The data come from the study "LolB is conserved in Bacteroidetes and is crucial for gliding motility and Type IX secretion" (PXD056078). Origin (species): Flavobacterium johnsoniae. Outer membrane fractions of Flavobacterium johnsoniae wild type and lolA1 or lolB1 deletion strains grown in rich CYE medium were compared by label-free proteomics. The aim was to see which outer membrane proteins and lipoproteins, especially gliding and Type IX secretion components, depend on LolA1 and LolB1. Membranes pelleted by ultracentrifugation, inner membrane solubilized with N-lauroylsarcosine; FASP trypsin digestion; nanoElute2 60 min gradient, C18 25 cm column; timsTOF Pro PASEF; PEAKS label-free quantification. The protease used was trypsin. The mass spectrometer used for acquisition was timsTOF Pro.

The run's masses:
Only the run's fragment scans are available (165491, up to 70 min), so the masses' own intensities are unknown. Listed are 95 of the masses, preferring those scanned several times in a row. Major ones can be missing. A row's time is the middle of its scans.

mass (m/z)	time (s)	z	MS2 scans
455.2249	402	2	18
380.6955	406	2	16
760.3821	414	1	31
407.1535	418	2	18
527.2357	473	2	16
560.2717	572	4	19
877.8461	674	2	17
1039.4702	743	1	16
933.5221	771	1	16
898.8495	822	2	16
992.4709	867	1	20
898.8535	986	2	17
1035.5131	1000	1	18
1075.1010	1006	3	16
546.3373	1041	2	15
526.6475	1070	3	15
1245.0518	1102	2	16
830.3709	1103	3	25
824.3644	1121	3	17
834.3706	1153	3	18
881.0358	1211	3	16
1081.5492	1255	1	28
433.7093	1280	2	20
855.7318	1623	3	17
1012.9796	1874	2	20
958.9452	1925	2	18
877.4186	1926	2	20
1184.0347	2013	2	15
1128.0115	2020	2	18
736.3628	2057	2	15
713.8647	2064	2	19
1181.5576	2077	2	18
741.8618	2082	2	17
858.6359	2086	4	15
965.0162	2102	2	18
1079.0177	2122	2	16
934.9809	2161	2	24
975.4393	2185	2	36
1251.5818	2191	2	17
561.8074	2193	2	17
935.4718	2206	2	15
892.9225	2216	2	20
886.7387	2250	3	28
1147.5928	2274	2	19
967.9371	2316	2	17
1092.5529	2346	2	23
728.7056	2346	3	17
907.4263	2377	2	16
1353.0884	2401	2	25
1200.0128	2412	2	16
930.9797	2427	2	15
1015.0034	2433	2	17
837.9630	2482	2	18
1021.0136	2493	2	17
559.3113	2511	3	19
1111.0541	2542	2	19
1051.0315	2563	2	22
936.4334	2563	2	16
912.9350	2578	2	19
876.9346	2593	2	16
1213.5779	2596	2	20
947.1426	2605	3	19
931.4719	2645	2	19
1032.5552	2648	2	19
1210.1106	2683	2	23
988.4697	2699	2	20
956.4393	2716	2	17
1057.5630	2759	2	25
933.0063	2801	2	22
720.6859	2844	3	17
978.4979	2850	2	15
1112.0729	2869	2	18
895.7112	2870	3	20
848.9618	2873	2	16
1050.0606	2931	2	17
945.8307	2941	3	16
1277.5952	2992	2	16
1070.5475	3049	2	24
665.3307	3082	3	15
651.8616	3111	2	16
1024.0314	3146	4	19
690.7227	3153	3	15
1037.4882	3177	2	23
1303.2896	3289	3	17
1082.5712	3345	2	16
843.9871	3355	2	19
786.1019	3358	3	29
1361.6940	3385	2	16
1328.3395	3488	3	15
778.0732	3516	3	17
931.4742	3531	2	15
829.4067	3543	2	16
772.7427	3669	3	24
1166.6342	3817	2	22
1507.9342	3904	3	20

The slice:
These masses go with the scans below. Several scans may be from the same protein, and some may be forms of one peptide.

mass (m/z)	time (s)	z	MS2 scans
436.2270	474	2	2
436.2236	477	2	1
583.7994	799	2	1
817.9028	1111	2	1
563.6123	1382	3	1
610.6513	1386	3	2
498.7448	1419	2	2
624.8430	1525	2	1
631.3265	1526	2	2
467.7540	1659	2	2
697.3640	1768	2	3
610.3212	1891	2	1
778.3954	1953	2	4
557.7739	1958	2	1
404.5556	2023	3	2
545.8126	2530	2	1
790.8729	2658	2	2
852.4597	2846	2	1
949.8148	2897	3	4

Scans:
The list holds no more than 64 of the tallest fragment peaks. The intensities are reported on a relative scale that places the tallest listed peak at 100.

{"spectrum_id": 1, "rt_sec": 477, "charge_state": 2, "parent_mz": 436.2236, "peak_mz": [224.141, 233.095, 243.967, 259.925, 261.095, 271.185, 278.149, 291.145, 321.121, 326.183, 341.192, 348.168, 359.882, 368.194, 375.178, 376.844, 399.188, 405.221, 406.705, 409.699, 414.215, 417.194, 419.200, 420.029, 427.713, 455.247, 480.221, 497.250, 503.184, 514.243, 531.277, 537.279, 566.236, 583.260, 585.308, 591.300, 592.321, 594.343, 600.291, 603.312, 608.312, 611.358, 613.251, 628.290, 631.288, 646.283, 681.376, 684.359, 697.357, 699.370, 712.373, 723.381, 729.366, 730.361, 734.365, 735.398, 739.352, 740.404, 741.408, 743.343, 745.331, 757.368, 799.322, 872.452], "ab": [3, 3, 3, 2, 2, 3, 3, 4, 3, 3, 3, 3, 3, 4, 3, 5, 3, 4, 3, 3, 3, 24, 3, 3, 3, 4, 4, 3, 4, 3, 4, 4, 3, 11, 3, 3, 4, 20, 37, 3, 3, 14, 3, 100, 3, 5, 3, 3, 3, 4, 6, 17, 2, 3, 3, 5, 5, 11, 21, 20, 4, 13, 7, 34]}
Candidate sequences:
- MERPNPK (0.99)
Protein: GTPase HflX (hflX, A5FKR3)
Annotated peaks: 611.358 = y5, 740.404 = y6, 261.095 = b2, 417.194 = b3, 514.243 = b4, 628.290 = b5, 594.343 = y5-NH3, 723.381 = y6-NH3, 399.188 = b3-H2O, 233.095 = a2, 600.291 = a5, 427.713 = prec-NH3++, 497.250 = ERPN internal

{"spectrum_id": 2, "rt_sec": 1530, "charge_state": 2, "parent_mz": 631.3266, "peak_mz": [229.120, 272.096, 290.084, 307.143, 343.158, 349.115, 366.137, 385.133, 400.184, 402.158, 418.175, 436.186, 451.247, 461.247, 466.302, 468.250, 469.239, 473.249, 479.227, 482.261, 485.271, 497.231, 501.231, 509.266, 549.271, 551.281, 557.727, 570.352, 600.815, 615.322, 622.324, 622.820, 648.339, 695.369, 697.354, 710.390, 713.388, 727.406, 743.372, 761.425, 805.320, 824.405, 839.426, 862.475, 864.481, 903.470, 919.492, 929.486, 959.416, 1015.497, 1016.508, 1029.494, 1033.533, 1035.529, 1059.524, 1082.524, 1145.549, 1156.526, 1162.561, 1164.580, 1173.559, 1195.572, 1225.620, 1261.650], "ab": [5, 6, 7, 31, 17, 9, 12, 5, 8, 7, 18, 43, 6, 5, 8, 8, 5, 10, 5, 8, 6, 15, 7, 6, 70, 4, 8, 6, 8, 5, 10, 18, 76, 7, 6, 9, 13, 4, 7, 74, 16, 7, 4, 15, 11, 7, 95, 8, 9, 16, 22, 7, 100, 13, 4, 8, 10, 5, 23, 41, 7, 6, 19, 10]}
Candidate sequences:
- VENGTLVIEC[Carbamidomethyl]K (0.99)
Protein: Hypothetical lipoprotein (Fjoh_0197, A5FNI4)
Annotated peaks: 307.143 = y2, 436.186 = y3, 549.271 = y4, 648.339 = y5, 761.425 = y6, 862.475 = y7, 919.492 = y8, 1033.533 = y9, 1162.561 = y10, 229.120 = b2, 343.158 = b3, 400.184 = b4, 501.231 = b5, 713.388 = b7, 418.175 = y3-H2O, 451.247 = y8-H2O++, 1016.508 = y9-NH3, 1145.549 = y10-NH3, 695.369 = b7-H2O, 622.324 = prec-H2O++, 622.820 = prec-NH3++, 1261.650 = prec

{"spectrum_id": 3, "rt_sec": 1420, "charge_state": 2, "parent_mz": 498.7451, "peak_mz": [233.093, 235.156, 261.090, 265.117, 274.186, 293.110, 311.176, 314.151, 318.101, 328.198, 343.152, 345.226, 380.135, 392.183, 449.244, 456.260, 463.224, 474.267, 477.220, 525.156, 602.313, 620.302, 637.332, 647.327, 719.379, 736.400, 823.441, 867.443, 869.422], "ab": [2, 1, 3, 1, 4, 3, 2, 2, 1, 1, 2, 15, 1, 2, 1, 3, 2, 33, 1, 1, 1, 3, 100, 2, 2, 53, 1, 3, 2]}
Candidate sequences:
- EMVYEAVR (0.99)
Protein: GTPase HflX (hflX, A5FKR3)
Annotated peaks: 274.186 = y2, 345.226 = y3, 474.267 = y4, 637.332 = y5, 736.400 = y6, 867.443 = y7, 261.090 = b2, 328.198 = y3-NH3, 456.260 = y4-H2O, 620.302 = y5-NH3, 719.379 = y6-NH3, 233.093 = a2, 392.183 = VYE internal

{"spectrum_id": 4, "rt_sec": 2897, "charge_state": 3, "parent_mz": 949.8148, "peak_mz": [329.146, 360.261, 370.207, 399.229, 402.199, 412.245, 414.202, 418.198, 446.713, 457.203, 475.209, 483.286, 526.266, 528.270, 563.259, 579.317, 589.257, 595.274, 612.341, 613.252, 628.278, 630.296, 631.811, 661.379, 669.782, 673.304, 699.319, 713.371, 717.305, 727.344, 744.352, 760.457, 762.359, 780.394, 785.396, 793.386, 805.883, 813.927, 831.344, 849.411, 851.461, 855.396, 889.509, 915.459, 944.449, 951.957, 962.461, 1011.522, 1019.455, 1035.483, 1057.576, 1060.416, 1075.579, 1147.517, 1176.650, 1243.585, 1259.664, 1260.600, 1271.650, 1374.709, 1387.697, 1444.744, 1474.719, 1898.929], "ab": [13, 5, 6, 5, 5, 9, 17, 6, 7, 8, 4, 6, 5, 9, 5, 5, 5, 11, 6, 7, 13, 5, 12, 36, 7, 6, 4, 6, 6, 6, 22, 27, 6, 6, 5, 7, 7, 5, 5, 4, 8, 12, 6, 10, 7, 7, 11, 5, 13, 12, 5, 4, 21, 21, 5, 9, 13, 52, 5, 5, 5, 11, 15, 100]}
Candidate sequences:
- TSAASGSSIEAGQLLANDVDAEVSSGAVIK (0.90)
Protein: Hypothetical lipoprotein (Fjoh_0197, A5FNI4)
Annotated peaks: 661.379 = y7, 760.457 = y8, 889.509 = y9, 1075.579 = y11, 1474.719 = y15, 418.198 = b5, 475.209 = b6, 762.359 = b9, 962.461 = b11, 1019.455 = b12, 1147.517 = b13, 1260.600 = b14, 1444.744 = b16, 579.317 = y12-NH3++, 1271.650 = y13-H2O, 785.396 = y16-H2O++, 457.203 = b6-H2O, 744.352 = b9-H2O, 944.449 = b11-H2O, 1243.585 = b14-NH3, 329.146 = NDV internal, 370.207 = AGQL internal

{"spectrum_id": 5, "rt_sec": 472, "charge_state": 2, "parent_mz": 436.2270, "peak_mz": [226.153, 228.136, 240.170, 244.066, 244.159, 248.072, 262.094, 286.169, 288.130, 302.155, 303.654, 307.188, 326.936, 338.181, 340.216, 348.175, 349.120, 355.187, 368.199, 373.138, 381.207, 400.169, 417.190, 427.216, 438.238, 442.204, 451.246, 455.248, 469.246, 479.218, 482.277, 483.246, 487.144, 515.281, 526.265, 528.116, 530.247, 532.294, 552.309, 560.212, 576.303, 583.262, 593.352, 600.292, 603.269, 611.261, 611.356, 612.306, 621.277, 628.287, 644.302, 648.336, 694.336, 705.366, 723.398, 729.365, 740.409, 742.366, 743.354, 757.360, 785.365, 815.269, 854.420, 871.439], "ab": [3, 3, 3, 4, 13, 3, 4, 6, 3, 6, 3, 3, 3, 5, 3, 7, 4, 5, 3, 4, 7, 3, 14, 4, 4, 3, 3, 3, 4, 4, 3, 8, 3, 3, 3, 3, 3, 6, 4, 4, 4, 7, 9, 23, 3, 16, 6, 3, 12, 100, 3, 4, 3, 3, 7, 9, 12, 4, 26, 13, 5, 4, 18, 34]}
Same precursor as scan 1 and at about the same time. The peaks in common include that scan's b3, b5, y5 and y6.
Candidate sequences:
- MERPNPK (0.90)
Protein: GTPase HflX (hflX, A5FKR3)
Annotated peaks: 228.136 = y4++, 611.356 = y5, 740.409 = y6, 417.190 = b3, 628.287 = b5, 226.153 = y2-H2O, 438.238 = y4-NH3, 400.169 = b3-NH3, 611.261 = b5-NH3, 600.292 = a5, 427.216 = prec-H2O++, 871.439 = prec

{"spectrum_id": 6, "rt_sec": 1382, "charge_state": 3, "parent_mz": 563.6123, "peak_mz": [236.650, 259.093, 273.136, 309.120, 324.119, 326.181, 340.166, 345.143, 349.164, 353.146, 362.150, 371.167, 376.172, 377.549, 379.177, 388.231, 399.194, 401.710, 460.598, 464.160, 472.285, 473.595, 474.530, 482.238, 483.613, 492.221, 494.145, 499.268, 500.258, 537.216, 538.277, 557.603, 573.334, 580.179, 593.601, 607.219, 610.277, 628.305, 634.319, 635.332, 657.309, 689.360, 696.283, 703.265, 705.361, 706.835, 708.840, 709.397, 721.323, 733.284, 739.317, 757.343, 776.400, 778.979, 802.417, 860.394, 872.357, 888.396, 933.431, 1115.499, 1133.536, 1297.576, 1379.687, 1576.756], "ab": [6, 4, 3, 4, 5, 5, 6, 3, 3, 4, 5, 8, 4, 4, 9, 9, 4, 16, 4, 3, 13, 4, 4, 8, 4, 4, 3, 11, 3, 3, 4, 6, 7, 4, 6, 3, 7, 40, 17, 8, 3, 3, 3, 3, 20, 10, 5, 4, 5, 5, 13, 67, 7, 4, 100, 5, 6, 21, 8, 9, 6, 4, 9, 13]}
Candidate sequences:
- IYHFHDTSDTSPLR (0.60)
Protein: ATPase-like protein (Fjoh_3708, A5FDJ0), if the peptide is right
Annotated peaks: 472.285 = y4, 236.650 = y4++, 573.334 = y5, 706.835 = y12++, 492.221 = b8-H2O++, 557.603 = prec-H2O+++
Probable co-eluting peptide: KANGQEEMPANEMLK, 3+, precursor 563.94. Ions: 628.305 = b6, 634.319 = y5, 705.361 = y6, 757.343 = b7, 802.417 = y7

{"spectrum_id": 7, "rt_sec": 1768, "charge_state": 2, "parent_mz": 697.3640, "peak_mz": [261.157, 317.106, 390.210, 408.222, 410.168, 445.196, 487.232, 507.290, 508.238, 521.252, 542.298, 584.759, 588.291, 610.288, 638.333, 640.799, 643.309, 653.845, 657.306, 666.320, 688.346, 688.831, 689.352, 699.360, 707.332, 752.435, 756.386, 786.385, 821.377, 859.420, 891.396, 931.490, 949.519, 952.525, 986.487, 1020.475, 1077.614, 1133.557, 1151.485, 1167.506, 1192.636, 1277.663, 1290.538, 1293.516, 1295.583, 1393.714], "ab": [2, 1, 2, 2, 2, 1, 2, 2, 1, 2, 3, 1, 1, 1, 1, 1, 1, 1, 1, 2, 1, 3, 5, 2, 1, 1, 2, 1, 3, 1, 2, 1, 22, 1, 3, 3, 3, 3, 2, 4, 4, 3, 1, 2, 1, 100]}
Candidate sequences:
- SNDKPTIMVFNK (0.99)
Protein: GTPase HflX (hflX, A5FKR3)
Annotated peaks: 261.157 = y2, 408.222 = y3, 507.290 = y4, 638.333 = y5, 949.519 = y8, 1077.614 = y9, 1192.636 = y10, 653.845 = y11++, 317.106 = b3, 445.196 = b4, 643.309 = b6, 756.386 = b7, 986.487 = b9, 1133.557 = b10, 931.490 = y8-H2O, 688.346 = prec-H2O++, 1393.714 = prec, 542.298 = PTIMV internal
Probable co-eluting peptide: NLM[Oxidation]AQNWMTNR, 2+, precursor 697.82. Ions: 390.210 = y3, 521.252 = y4, 707.332 = y5, 1167.506 = y9

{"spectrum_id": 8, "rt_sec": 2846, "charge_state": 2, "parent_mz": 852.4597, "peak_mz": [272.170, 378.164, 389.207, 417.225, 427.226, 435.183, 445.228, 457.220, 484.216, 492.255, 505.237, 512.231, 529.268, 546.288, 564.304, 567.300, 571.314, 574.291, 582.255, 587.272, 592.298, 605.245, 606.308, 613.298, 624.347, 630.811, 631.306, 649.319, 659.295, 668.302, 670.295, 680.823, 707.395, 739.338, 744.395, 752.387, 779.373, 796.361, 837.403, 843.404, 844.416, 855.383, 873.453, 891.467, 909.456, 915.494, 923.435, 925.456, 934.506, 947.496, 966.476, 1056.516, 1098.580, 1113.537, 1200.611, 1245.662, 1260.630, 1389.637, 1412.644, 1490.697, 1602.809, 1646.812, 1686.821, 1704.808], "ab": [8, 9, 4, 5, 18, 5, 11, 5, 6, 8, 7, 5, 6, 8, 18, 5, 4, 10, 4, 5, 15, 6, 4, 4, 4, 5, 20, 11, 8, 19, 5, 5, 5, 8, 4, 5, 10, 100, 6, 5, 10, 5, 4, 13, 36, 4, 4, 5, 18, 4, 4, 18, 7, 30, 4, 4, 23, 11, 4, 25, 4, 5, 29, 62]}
Candidate sequences:
- TQVELAQC[Carbamidomethyl]IYLLPR (0.60)
Protein: GTPase HflX (hflX, A5FKR3), if the peptide is right
Annotated peaks: 272.170 = y2, 934.506 = y7, 567.300 = y9++, 571.314 = b5, 624.347 = b6-H2O, 752.387 = b7-H2O
Probable co-eluting peptide: TLTEFGFLGAYDQSR, 2+, precursor 852.92. Ions: 445.228 = b4, 505.237 = y4, 592.298 = b5, 649.319 = b6, 668.302 = y5, 739.338 = y6, 796.361 = y7, 1056.516 = y9, 1113.537 = y10, 1389.637 = y12, 1490.697 = y13

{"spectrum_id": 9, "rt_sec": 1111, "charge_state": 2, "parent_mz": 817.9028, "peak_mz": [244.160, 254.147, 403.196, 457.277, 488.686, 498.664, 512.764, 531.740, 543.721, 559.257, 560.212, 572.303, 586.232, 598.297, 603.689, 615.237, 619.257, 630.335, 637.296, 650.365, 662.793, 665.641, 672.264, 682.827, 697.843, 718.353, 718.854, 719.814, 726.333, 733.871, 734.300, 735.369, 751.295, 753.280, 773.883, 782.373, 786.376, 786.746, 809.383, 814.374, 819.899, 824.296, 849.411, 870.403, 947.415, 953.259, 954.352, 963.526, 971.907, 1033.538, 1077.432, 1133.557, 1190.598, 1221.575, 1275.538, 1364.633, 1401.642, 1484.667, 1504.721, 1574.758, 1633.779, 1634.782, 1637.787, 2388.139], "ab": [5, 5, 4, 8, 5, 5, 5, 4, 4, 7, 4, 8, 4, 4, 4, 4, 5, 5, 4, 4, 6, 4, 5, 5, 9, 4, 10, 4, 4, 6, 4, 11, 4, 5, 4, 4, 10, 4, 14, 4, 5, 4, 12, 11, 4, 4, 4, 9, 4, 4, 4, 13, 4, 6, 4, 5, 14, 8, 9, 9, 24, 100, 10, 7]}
Candidate sequences:
- AQASSGGNINYN[Deamidated]NVPK (0.85)
Protein: Hypothetical lipoprotein (Fjoh_0197, A5FNI4)
Annotated peaks: 457.277 = y4, 572.303 = y5, 735.369 = y6, 849.411 = y7, 1133.557 = y10, 1190.598 = y11, 1364.633 = y13, 682.827 = y13++, 718.353 = y14++, 782.373 = y15++, 559.257 = b7, 786.376 = b9, 1275.538 = b13-NH3, 809.383 = prec-NH3++, 1634.782 = prec

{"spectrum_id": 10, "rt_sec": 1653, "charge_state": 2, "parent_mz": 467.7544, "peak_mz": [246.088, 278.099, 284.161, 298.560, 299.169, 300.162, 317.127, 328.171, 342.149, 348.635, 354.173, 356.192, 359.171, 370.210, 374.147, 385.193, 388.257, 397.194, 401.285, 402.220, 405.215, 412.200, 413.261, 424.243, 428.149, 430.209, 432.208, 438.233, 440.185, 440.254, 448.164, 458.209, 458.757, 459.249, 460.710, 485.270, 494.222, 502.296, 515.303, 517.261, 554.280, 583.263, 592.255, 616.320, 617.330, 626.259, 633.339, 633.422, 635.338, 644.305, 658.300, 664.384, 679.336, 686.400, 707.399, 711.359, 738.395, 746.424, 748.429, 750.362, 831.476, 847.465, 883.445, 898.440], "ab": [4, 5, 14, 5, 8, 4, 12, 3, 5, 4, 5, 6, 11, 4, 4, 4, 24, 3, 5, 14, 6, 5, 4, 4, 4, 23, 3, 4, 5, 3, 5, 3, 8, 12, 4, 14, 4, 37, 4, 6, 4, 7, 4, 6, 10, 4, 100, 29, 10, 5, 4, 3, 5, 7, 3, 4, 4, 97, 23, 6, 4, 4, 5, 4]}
Candidate sequences:
- STLMNAIGK (0.99)
Protein: GTPase HflX (hflX, A5FKR3)
Annotated peaks: 388.257 = y4, 502.296 = y5, 633.339 = y6, 746.424 = y7, 847.465 = y8, 424.243 = y8++, 485.270 = y5-NH3, 616.320 = y6-NH3, 284.161 = b3-H2O, 458.757 = prec-H2O++, 459.249 = prec-NH3++, 299.169 = NAI internal, 317.127 = MNA internal, 356.192 = NAIG internal, 430.209 = LMNA internal

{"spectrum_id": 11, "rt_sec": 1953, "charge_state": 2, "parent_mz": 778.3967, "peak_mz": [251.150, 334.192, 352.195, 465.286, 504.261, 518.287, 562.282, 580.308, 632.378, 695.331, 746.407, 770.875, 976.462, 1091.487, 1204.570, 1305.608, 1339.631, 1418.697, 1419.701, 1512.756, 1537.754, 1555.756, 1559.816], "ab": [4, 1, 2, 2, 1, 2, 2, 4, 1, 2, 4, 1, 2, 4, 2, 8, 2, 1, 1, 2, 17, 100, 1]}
Candidate sequences:
- HLTIDDDDLITER (0.90)
Protein: GTPase HflX (hflX, A5FKR3)
Annotated peaks: 518.287 = y4, 746.407 = y6, 976.462 = y8, 1091.487 = y9, 1204.570 = y10, 1305.608 = y11, 1418.697 = y12, 251.150 = b2, 352.195 = b3, 465.286 = b4, 580.308 = b5, 695.331 = b6, 334.192 = b3-H2O, 1555.756 = prec, 1419.701 = y12 isotope

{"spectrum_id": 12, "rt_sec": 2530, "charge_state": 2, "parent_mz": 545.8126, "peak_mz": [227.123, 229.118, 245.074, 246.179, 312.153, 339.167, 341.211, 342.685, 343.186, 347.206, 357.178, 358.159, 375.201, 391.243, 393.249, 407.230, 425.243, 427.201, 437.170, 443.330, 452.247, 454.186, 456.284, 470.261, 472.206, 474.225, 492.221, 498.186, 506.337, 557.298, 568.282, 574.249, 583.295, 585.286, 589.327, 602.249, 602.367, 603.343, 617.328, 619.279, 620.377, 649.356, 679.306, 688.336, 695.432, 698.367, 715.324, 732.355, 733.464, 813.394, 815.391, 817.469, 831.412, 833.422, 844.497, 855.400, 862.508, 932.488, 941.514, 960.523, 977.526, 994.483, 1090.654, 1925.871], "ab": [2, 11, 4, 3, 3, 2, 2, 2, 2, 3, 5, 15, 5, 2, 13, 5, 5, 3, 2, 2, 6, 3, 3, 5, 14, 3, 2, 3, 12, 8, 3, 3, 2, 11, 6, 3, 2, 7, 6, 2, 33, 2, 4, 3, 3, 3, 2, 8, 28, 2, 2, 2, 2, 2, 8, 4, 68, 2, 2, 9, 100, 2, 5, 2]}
Candidate sequences:
- IDEINLFVK (0.99)
Protein: GTPase HflX (hflX, A5FKR3)
Annotated peaks: 246.179 = y2, 393.249 = y3, 506.337 = y4, 620.377 = y5, 733.464 = y6, 862.508 = y7, 977.526 = y8, 229.118 = b2, 358.159 = b3, 585.286 = b5, 698.367 = b6, 603.343 = y5-NH3, 844.497 = y7-H2O, 245.074 = DE internal, 339.167 = EIN-H2O internal, 357.178 = EIN internal, 375.201 = NLF internal, 470.261 = EINL internal, 472.206 = DEIN internal

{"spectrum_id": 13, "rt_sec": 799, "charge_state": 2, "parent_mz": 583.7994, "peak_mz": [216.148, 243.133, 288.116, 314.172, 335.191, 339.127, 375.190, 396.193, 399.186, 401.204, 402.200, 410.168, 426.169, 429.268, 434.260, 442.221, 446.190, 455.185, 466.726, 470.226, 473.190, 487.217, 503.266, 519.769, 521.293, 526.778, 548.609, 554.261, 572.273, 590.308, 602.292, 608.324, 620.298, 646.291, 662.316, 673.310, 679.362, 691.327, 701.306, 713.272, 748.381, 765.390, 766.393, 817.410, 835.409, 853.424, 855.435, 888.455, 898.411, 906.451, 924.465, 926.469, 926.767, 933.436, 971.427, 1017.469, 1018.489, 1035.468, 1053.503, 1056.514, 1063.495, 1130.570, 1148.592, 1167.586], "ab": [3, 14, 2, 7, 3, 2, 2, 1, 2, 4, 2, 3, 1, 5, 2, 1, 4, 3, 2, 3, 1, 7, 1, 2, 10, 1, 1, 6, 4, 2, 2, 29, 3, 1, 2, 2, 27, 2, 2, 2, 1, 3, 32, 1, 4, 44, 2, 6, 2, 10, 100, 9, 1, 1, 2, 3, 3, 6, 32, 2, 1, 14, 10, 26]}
Candidate sequences:
- IEASSASSVTSK (0.99)
Protein: Hypothetical lipoprotein (Fjoh_0197, A5FNI4)
Annotated peaks: 335.191 = y3, 434.260 = y4, 521.293 = y5, 608.324 = y6, 679.362 = y7, 766.393 = y8, 853.424 = y9, 924.465 = y10, 1053.503 = y11, 243.133 = b2, 314.172 = b3, 401.204 = b4, 590.308 = y6-H2O, 748.381 = y8-H2O, 375.190 = y8-NH3++, 835.409 = y9-H2O, 906.451 = y10-H2O, 470.226 = b5-H2O, 288.116 = EAS internal

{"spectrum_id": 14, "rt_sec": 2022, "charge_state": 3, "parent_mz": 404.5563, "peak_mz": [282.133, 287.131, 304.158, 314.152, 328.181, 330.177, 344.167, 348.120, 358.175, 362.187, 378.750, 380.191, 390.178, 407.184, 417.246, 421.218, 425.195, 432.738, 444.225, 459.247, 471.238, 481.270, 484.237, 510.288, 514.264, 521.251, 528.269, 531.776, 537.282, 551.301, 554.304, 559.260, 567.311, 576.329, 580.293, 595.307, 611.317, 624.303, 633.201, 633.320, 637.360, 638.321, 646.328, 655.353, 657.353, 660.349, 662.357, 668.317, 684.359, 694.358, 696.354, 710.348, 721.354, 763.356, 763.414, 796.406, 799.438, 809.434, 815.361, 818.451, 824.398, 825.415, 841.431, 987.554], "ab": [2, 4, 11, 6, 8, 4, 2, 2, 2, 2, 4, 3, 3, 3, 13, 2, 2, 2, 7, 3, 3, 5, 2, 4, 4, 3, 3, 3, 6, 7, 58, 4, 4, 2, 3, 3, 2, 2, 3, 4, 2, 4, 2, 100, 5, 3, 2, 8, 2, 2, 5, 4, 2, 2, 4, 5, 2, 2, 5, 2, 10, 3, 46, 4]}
Candidate sequences:
- LSGLWTHLER (0.99)
Protein: GTPase HflX (hflX, A5FKR3)
Annotated peaks: 304.158 = y2, 417.246 = y3, 554.304 = y4, 655.353 = y5, 328.181 = y5++, 841.431 = y6, 421.218 = y6++, 287.131 = y2-NH3, 537.282 = y4-NH3, 638.321 = y5-NH3, 824.398 = y6-NH3, 380.191 = HLE internal, 407.184 = WTH-H2O internal, 425.195 = WTH internal, 444.225 = SGLW internal

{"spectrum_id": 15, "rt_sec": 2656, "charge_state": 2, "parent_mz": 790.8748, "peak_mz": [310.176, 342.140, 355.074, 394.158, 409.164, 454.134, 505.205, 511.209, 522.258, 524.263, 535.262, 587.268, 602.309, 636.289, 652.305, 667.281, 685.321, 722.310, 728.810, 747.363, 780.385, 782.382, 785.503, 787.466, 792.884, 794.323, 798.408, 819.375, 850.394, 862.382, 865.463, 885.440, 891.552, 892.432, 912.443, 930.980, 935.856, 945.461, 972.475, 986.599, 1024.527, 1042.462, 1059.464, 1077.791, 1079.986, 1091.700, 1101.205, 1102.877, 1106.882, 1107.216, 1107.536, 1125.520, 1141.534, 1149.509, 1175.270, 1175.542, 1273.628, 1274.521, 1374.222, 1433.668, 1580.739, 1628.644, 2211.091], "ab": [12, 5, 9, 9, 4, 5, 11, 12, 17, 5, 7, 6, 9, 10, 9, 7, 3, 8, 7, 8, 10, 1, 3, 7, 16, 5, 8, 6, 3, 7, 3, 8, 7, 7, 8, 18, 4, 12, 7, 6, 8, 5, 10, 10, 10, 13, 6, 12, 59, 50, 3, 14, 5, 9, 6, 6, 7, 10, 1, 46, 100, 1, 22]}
Candidate sequences:
- FPYNNFLYPDYK (0.99)
Protein: GTPase HflX (hflX, A5FKR3)
Annotated peaks: 310.176 = y2, 522.258 = y4, 685.321 = y5, 798.408 = y6, 945.461 = y7, 1433.668 = y11, 636.289 = b5, 780.385 = y6-H2O, 505.205 = b4-NH3, 1042.462 = b8-NH3, 1580.739 = prec

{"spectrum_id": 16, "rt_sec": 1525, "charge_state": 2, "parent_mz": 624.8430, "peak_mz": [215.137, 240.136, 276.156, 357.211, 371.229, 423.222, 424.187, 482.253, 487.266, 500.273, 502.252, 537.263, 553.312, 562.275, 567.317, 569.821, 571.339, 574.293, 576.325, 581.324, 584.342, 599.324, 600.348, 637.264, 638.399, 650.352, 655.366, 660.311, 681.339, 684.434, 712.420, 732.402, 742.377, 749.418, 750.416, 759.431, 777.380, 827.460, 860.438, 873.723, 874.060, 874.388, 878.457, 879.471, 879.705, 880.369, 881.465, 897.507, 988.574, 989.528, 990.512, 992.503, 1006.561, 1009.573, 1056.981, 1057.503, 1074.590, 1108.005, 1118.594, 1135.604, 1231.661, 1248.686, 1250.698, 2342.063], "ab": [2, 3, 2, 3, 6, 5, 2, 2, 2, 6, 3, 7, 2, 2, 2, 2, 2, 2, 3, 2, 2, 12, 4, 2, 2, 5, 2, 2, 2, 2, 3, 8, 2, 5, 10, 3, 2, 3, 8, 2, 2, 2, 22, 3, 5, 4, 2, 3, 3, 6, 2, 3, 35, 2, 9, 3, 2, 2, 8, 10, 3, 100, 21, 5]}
Candidate sequences:
- LEKEVINFEK (0.99)
Protein: GTPase HflX (hflX, A5FKR3)
Annotated peaks: 276.156 = y2, 423.222 = y3, 537.263 = y4, 650.352 = y5, 749.418 = y6, 878.457 = y7, 1006.561 = y8, 1135.604 = y9, 371.229 = b3, 500.273 = b4, 712.420 = b6, 487.266 = b8++, 732.402 = y6-NH3, 860.438 = y7-H2O, 989.528 = y8-NH3, 1118.594 = y9-NH3, 482.253 = b4-H2O, 581.324 = b5-H2O, 215.137 = a2, 1248.686 = prec, 357.211 = KEV internal

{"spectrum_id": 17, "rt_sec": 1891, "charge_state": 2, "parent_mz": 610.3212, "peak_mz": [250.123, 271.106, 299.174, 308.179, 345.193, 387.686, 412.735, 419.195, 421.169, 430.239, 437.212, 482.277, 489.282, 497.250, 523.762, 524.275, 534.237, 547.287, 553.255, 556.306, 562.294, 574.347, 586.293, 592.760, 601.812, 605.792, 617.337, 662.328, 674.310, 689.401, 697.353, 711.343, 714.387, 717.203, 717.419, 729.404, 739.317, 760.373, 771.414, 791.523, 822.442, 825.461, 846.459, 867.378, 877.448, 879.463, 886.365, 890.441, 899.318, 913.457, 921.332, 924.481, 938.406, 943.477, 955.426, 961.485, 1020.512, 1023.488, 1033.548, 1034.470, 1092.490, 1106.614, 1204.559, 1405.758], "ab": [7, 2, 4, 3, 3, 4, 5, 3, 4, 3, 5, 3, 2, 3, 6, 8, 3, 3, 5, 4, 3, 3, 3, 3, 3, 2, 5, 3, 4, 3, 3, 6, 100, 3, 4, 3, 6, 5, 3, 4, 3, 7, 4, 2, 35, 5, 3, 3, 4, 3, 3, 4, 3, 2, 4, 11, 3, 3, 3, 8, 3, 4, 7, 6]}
Candidate sequences:
- GVWYPQNISR (0.90)
Protein: ATPase-like protein (Fjoh_3708, A5FDJ0)
Annotated peaks: 489.282 = y4, 617.337 = y5, 714.387 = y6, 877.448 = y7, 697.353 = y6-NH3, 523.762 = y8-NH3++, 601.812 = prec-NH3++

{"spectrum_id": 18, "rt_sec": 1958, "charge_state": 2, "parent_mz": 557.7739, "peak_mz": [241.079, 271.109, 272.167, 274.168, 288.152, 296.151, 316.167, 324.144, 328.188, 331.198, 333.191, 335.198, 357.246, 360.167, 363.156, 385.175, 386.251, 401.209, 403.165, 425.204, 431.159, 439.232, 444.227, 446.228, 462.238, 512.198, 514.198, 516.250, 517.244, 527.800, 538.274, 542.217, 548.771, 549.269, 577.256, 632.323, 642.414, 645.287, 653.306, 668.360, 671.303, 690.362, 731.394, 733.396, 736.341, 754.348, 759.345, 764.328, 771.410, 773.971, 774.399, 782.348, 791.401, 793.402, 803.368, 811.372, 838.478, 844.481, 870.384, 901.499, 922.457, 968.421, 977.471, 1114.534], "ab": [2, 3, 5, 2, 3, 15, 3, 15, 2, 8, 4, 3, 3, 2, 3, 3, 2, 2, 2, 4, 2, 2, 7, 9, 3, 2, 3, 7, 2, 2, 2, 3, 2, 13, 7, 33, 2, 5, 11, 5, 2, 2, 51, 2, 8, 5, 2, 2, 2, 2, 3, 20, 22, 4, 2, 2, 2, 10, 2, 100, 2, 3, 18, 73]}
Candidate sequences:
- HWTLDEWK (0.99)
Protein: GTPase HflX (hflX, A5FKR3)
Annotated peaks: 333.191 = y2, 462.238 = y3, 577.256 = y4, 791.401 = y6, 977.471 = y7, 324.144 = b2, 538.274 = b4, 653.306 = b5, 782.348 = b6, 968.421 = b7, 316.167 = y2-NH3, 444.227 = y3-H2O, 764.328 = b6-H2O, 296.151 = a2, 754.348 = a6, 548.771 = prec-H2O++, 1114.534 = prec
Probable co-eluting peptide: TIGLVSVDPSK, 2+, precursor 558.32. Ions: 331.198 = y3, 632.323 = y6, 731.394 = y7, 844.481 = y8, 901.499 = y9

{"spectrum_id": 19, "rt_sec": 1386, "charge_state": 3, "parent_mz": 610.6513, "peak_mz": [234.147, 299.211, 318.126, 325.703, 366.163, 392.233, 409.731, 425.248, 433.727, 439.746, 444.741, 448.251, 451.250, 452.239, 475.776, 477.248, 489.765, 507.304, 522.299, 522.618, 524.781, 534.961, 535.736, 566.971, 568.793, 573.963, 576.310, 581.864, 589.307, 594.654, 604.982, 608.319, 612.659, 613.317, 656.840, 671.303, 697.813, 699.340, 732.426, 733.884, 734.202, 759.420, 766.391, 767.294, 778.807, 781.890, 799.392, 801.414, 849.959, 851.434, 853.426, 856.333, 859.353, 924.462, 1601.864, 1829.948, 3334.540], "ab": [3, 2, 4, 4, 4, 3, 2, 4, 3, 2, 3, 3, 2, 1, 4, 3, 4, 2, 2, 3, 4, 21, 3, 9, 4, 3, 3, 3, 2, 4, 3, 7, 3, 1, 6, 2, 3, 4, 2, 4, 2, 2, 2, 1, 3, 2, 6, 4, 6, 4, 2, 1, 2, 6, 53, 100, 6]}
Relative to scan 13, this peptide measures about 663.35 Da heavier. Recurring here: that scan's y6, y8, y9 and y10.
Candidate sequences:
- MPHIGKIEASSASSVTSK (0.90)
Protein: Hypothetical lipoprotein (Fjoh_0197, A5FNI4)
Annotated peaks: 234.147 = y2, 608.319 = y6, 766.391 = y8, 853.426 = y9, 924.462 = y10, 1601.864 = y16, 801.414 = y16++, 849.959 = y17++, 566.971 = y17+++, 366.163 = b3, 759.420 = b7-H2O, 444.741 = b8-H2O++, 604.982 = prec-NH3+++, 1829.948 = prec

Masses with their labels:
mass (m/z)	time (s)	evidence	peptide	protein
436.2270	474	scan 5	MERPNPK	hflX
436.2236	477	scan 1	MERPNPK	hflX
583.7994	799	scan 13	IEASSASSVTSK	Hypothetical lipoprotein (A5FNI4)
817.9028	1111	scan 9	AQASSGGNINYN[Deamidated]NVPK	Hypothetical lipoprotein (A5FNI4)
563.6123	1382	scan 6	IYHFHDTSDTSPLR (uncertain)	ATPase-like protein (A5FDJ0), if the peptide is right
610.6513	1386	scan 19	MPHIGKIEASSASSVTSK	Hypothetical lipoprotein (A5FNI4)
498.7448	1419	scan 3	EMVYEAVR	hflX
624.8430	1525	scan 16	LEKEVINFEK	hflX
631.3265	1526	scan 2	VENGTLVIEC[Carbamidomethyl]K	Hypothetical lipoprotein (A5FNI4)
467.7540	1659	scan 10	STLMNAIGK	hflX
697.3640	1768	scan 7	SNDKPTIMVFNK	hflX
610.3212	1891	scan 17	GVWYPQNISR	ATPase-like protein (A5FDJ0)
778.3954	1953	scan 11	HLTIDDDDLITER	hflX
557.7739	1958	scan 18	HWTLDEWK	hflX
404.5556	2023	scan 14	LSGLWTHLER	hflX
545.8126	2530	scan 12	IDEINLFVK	hflX
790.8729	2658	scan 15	FPYNNFLYPDYK	hflX
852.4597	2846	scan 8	TQVELAQC[Carbamidomethyl]IYLLPR (uncertain)	hflX, if the peptide is right
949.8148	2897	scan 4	TSAASGSSIEAGQLLANDVDAEVSSGAVIK	Hypothetical lipoprotein (A5FNI4)

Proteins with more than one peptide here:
- Scans 1, 3, 5, 7, 10, 11, 12, 14, 15, 16 and 18: 10 peptides of GTPase HflX (hflX, A5FKR3). These scans cover residues 2-11, 53-59, 67-75, 140-149, 213-221, 308-319, 325-337, 341-348, 376-383 and 390-401 of its 409 residues. Scan 8 may belong here too.
- Scans 2, 4, 9, 13 and 19: 5 peptides of Hypothetical lipoprotein (Fjoh_0197, A5FNI4). These scans cover residues 85-95, 111-128, 176-205 and 214-229 of its 244 residues.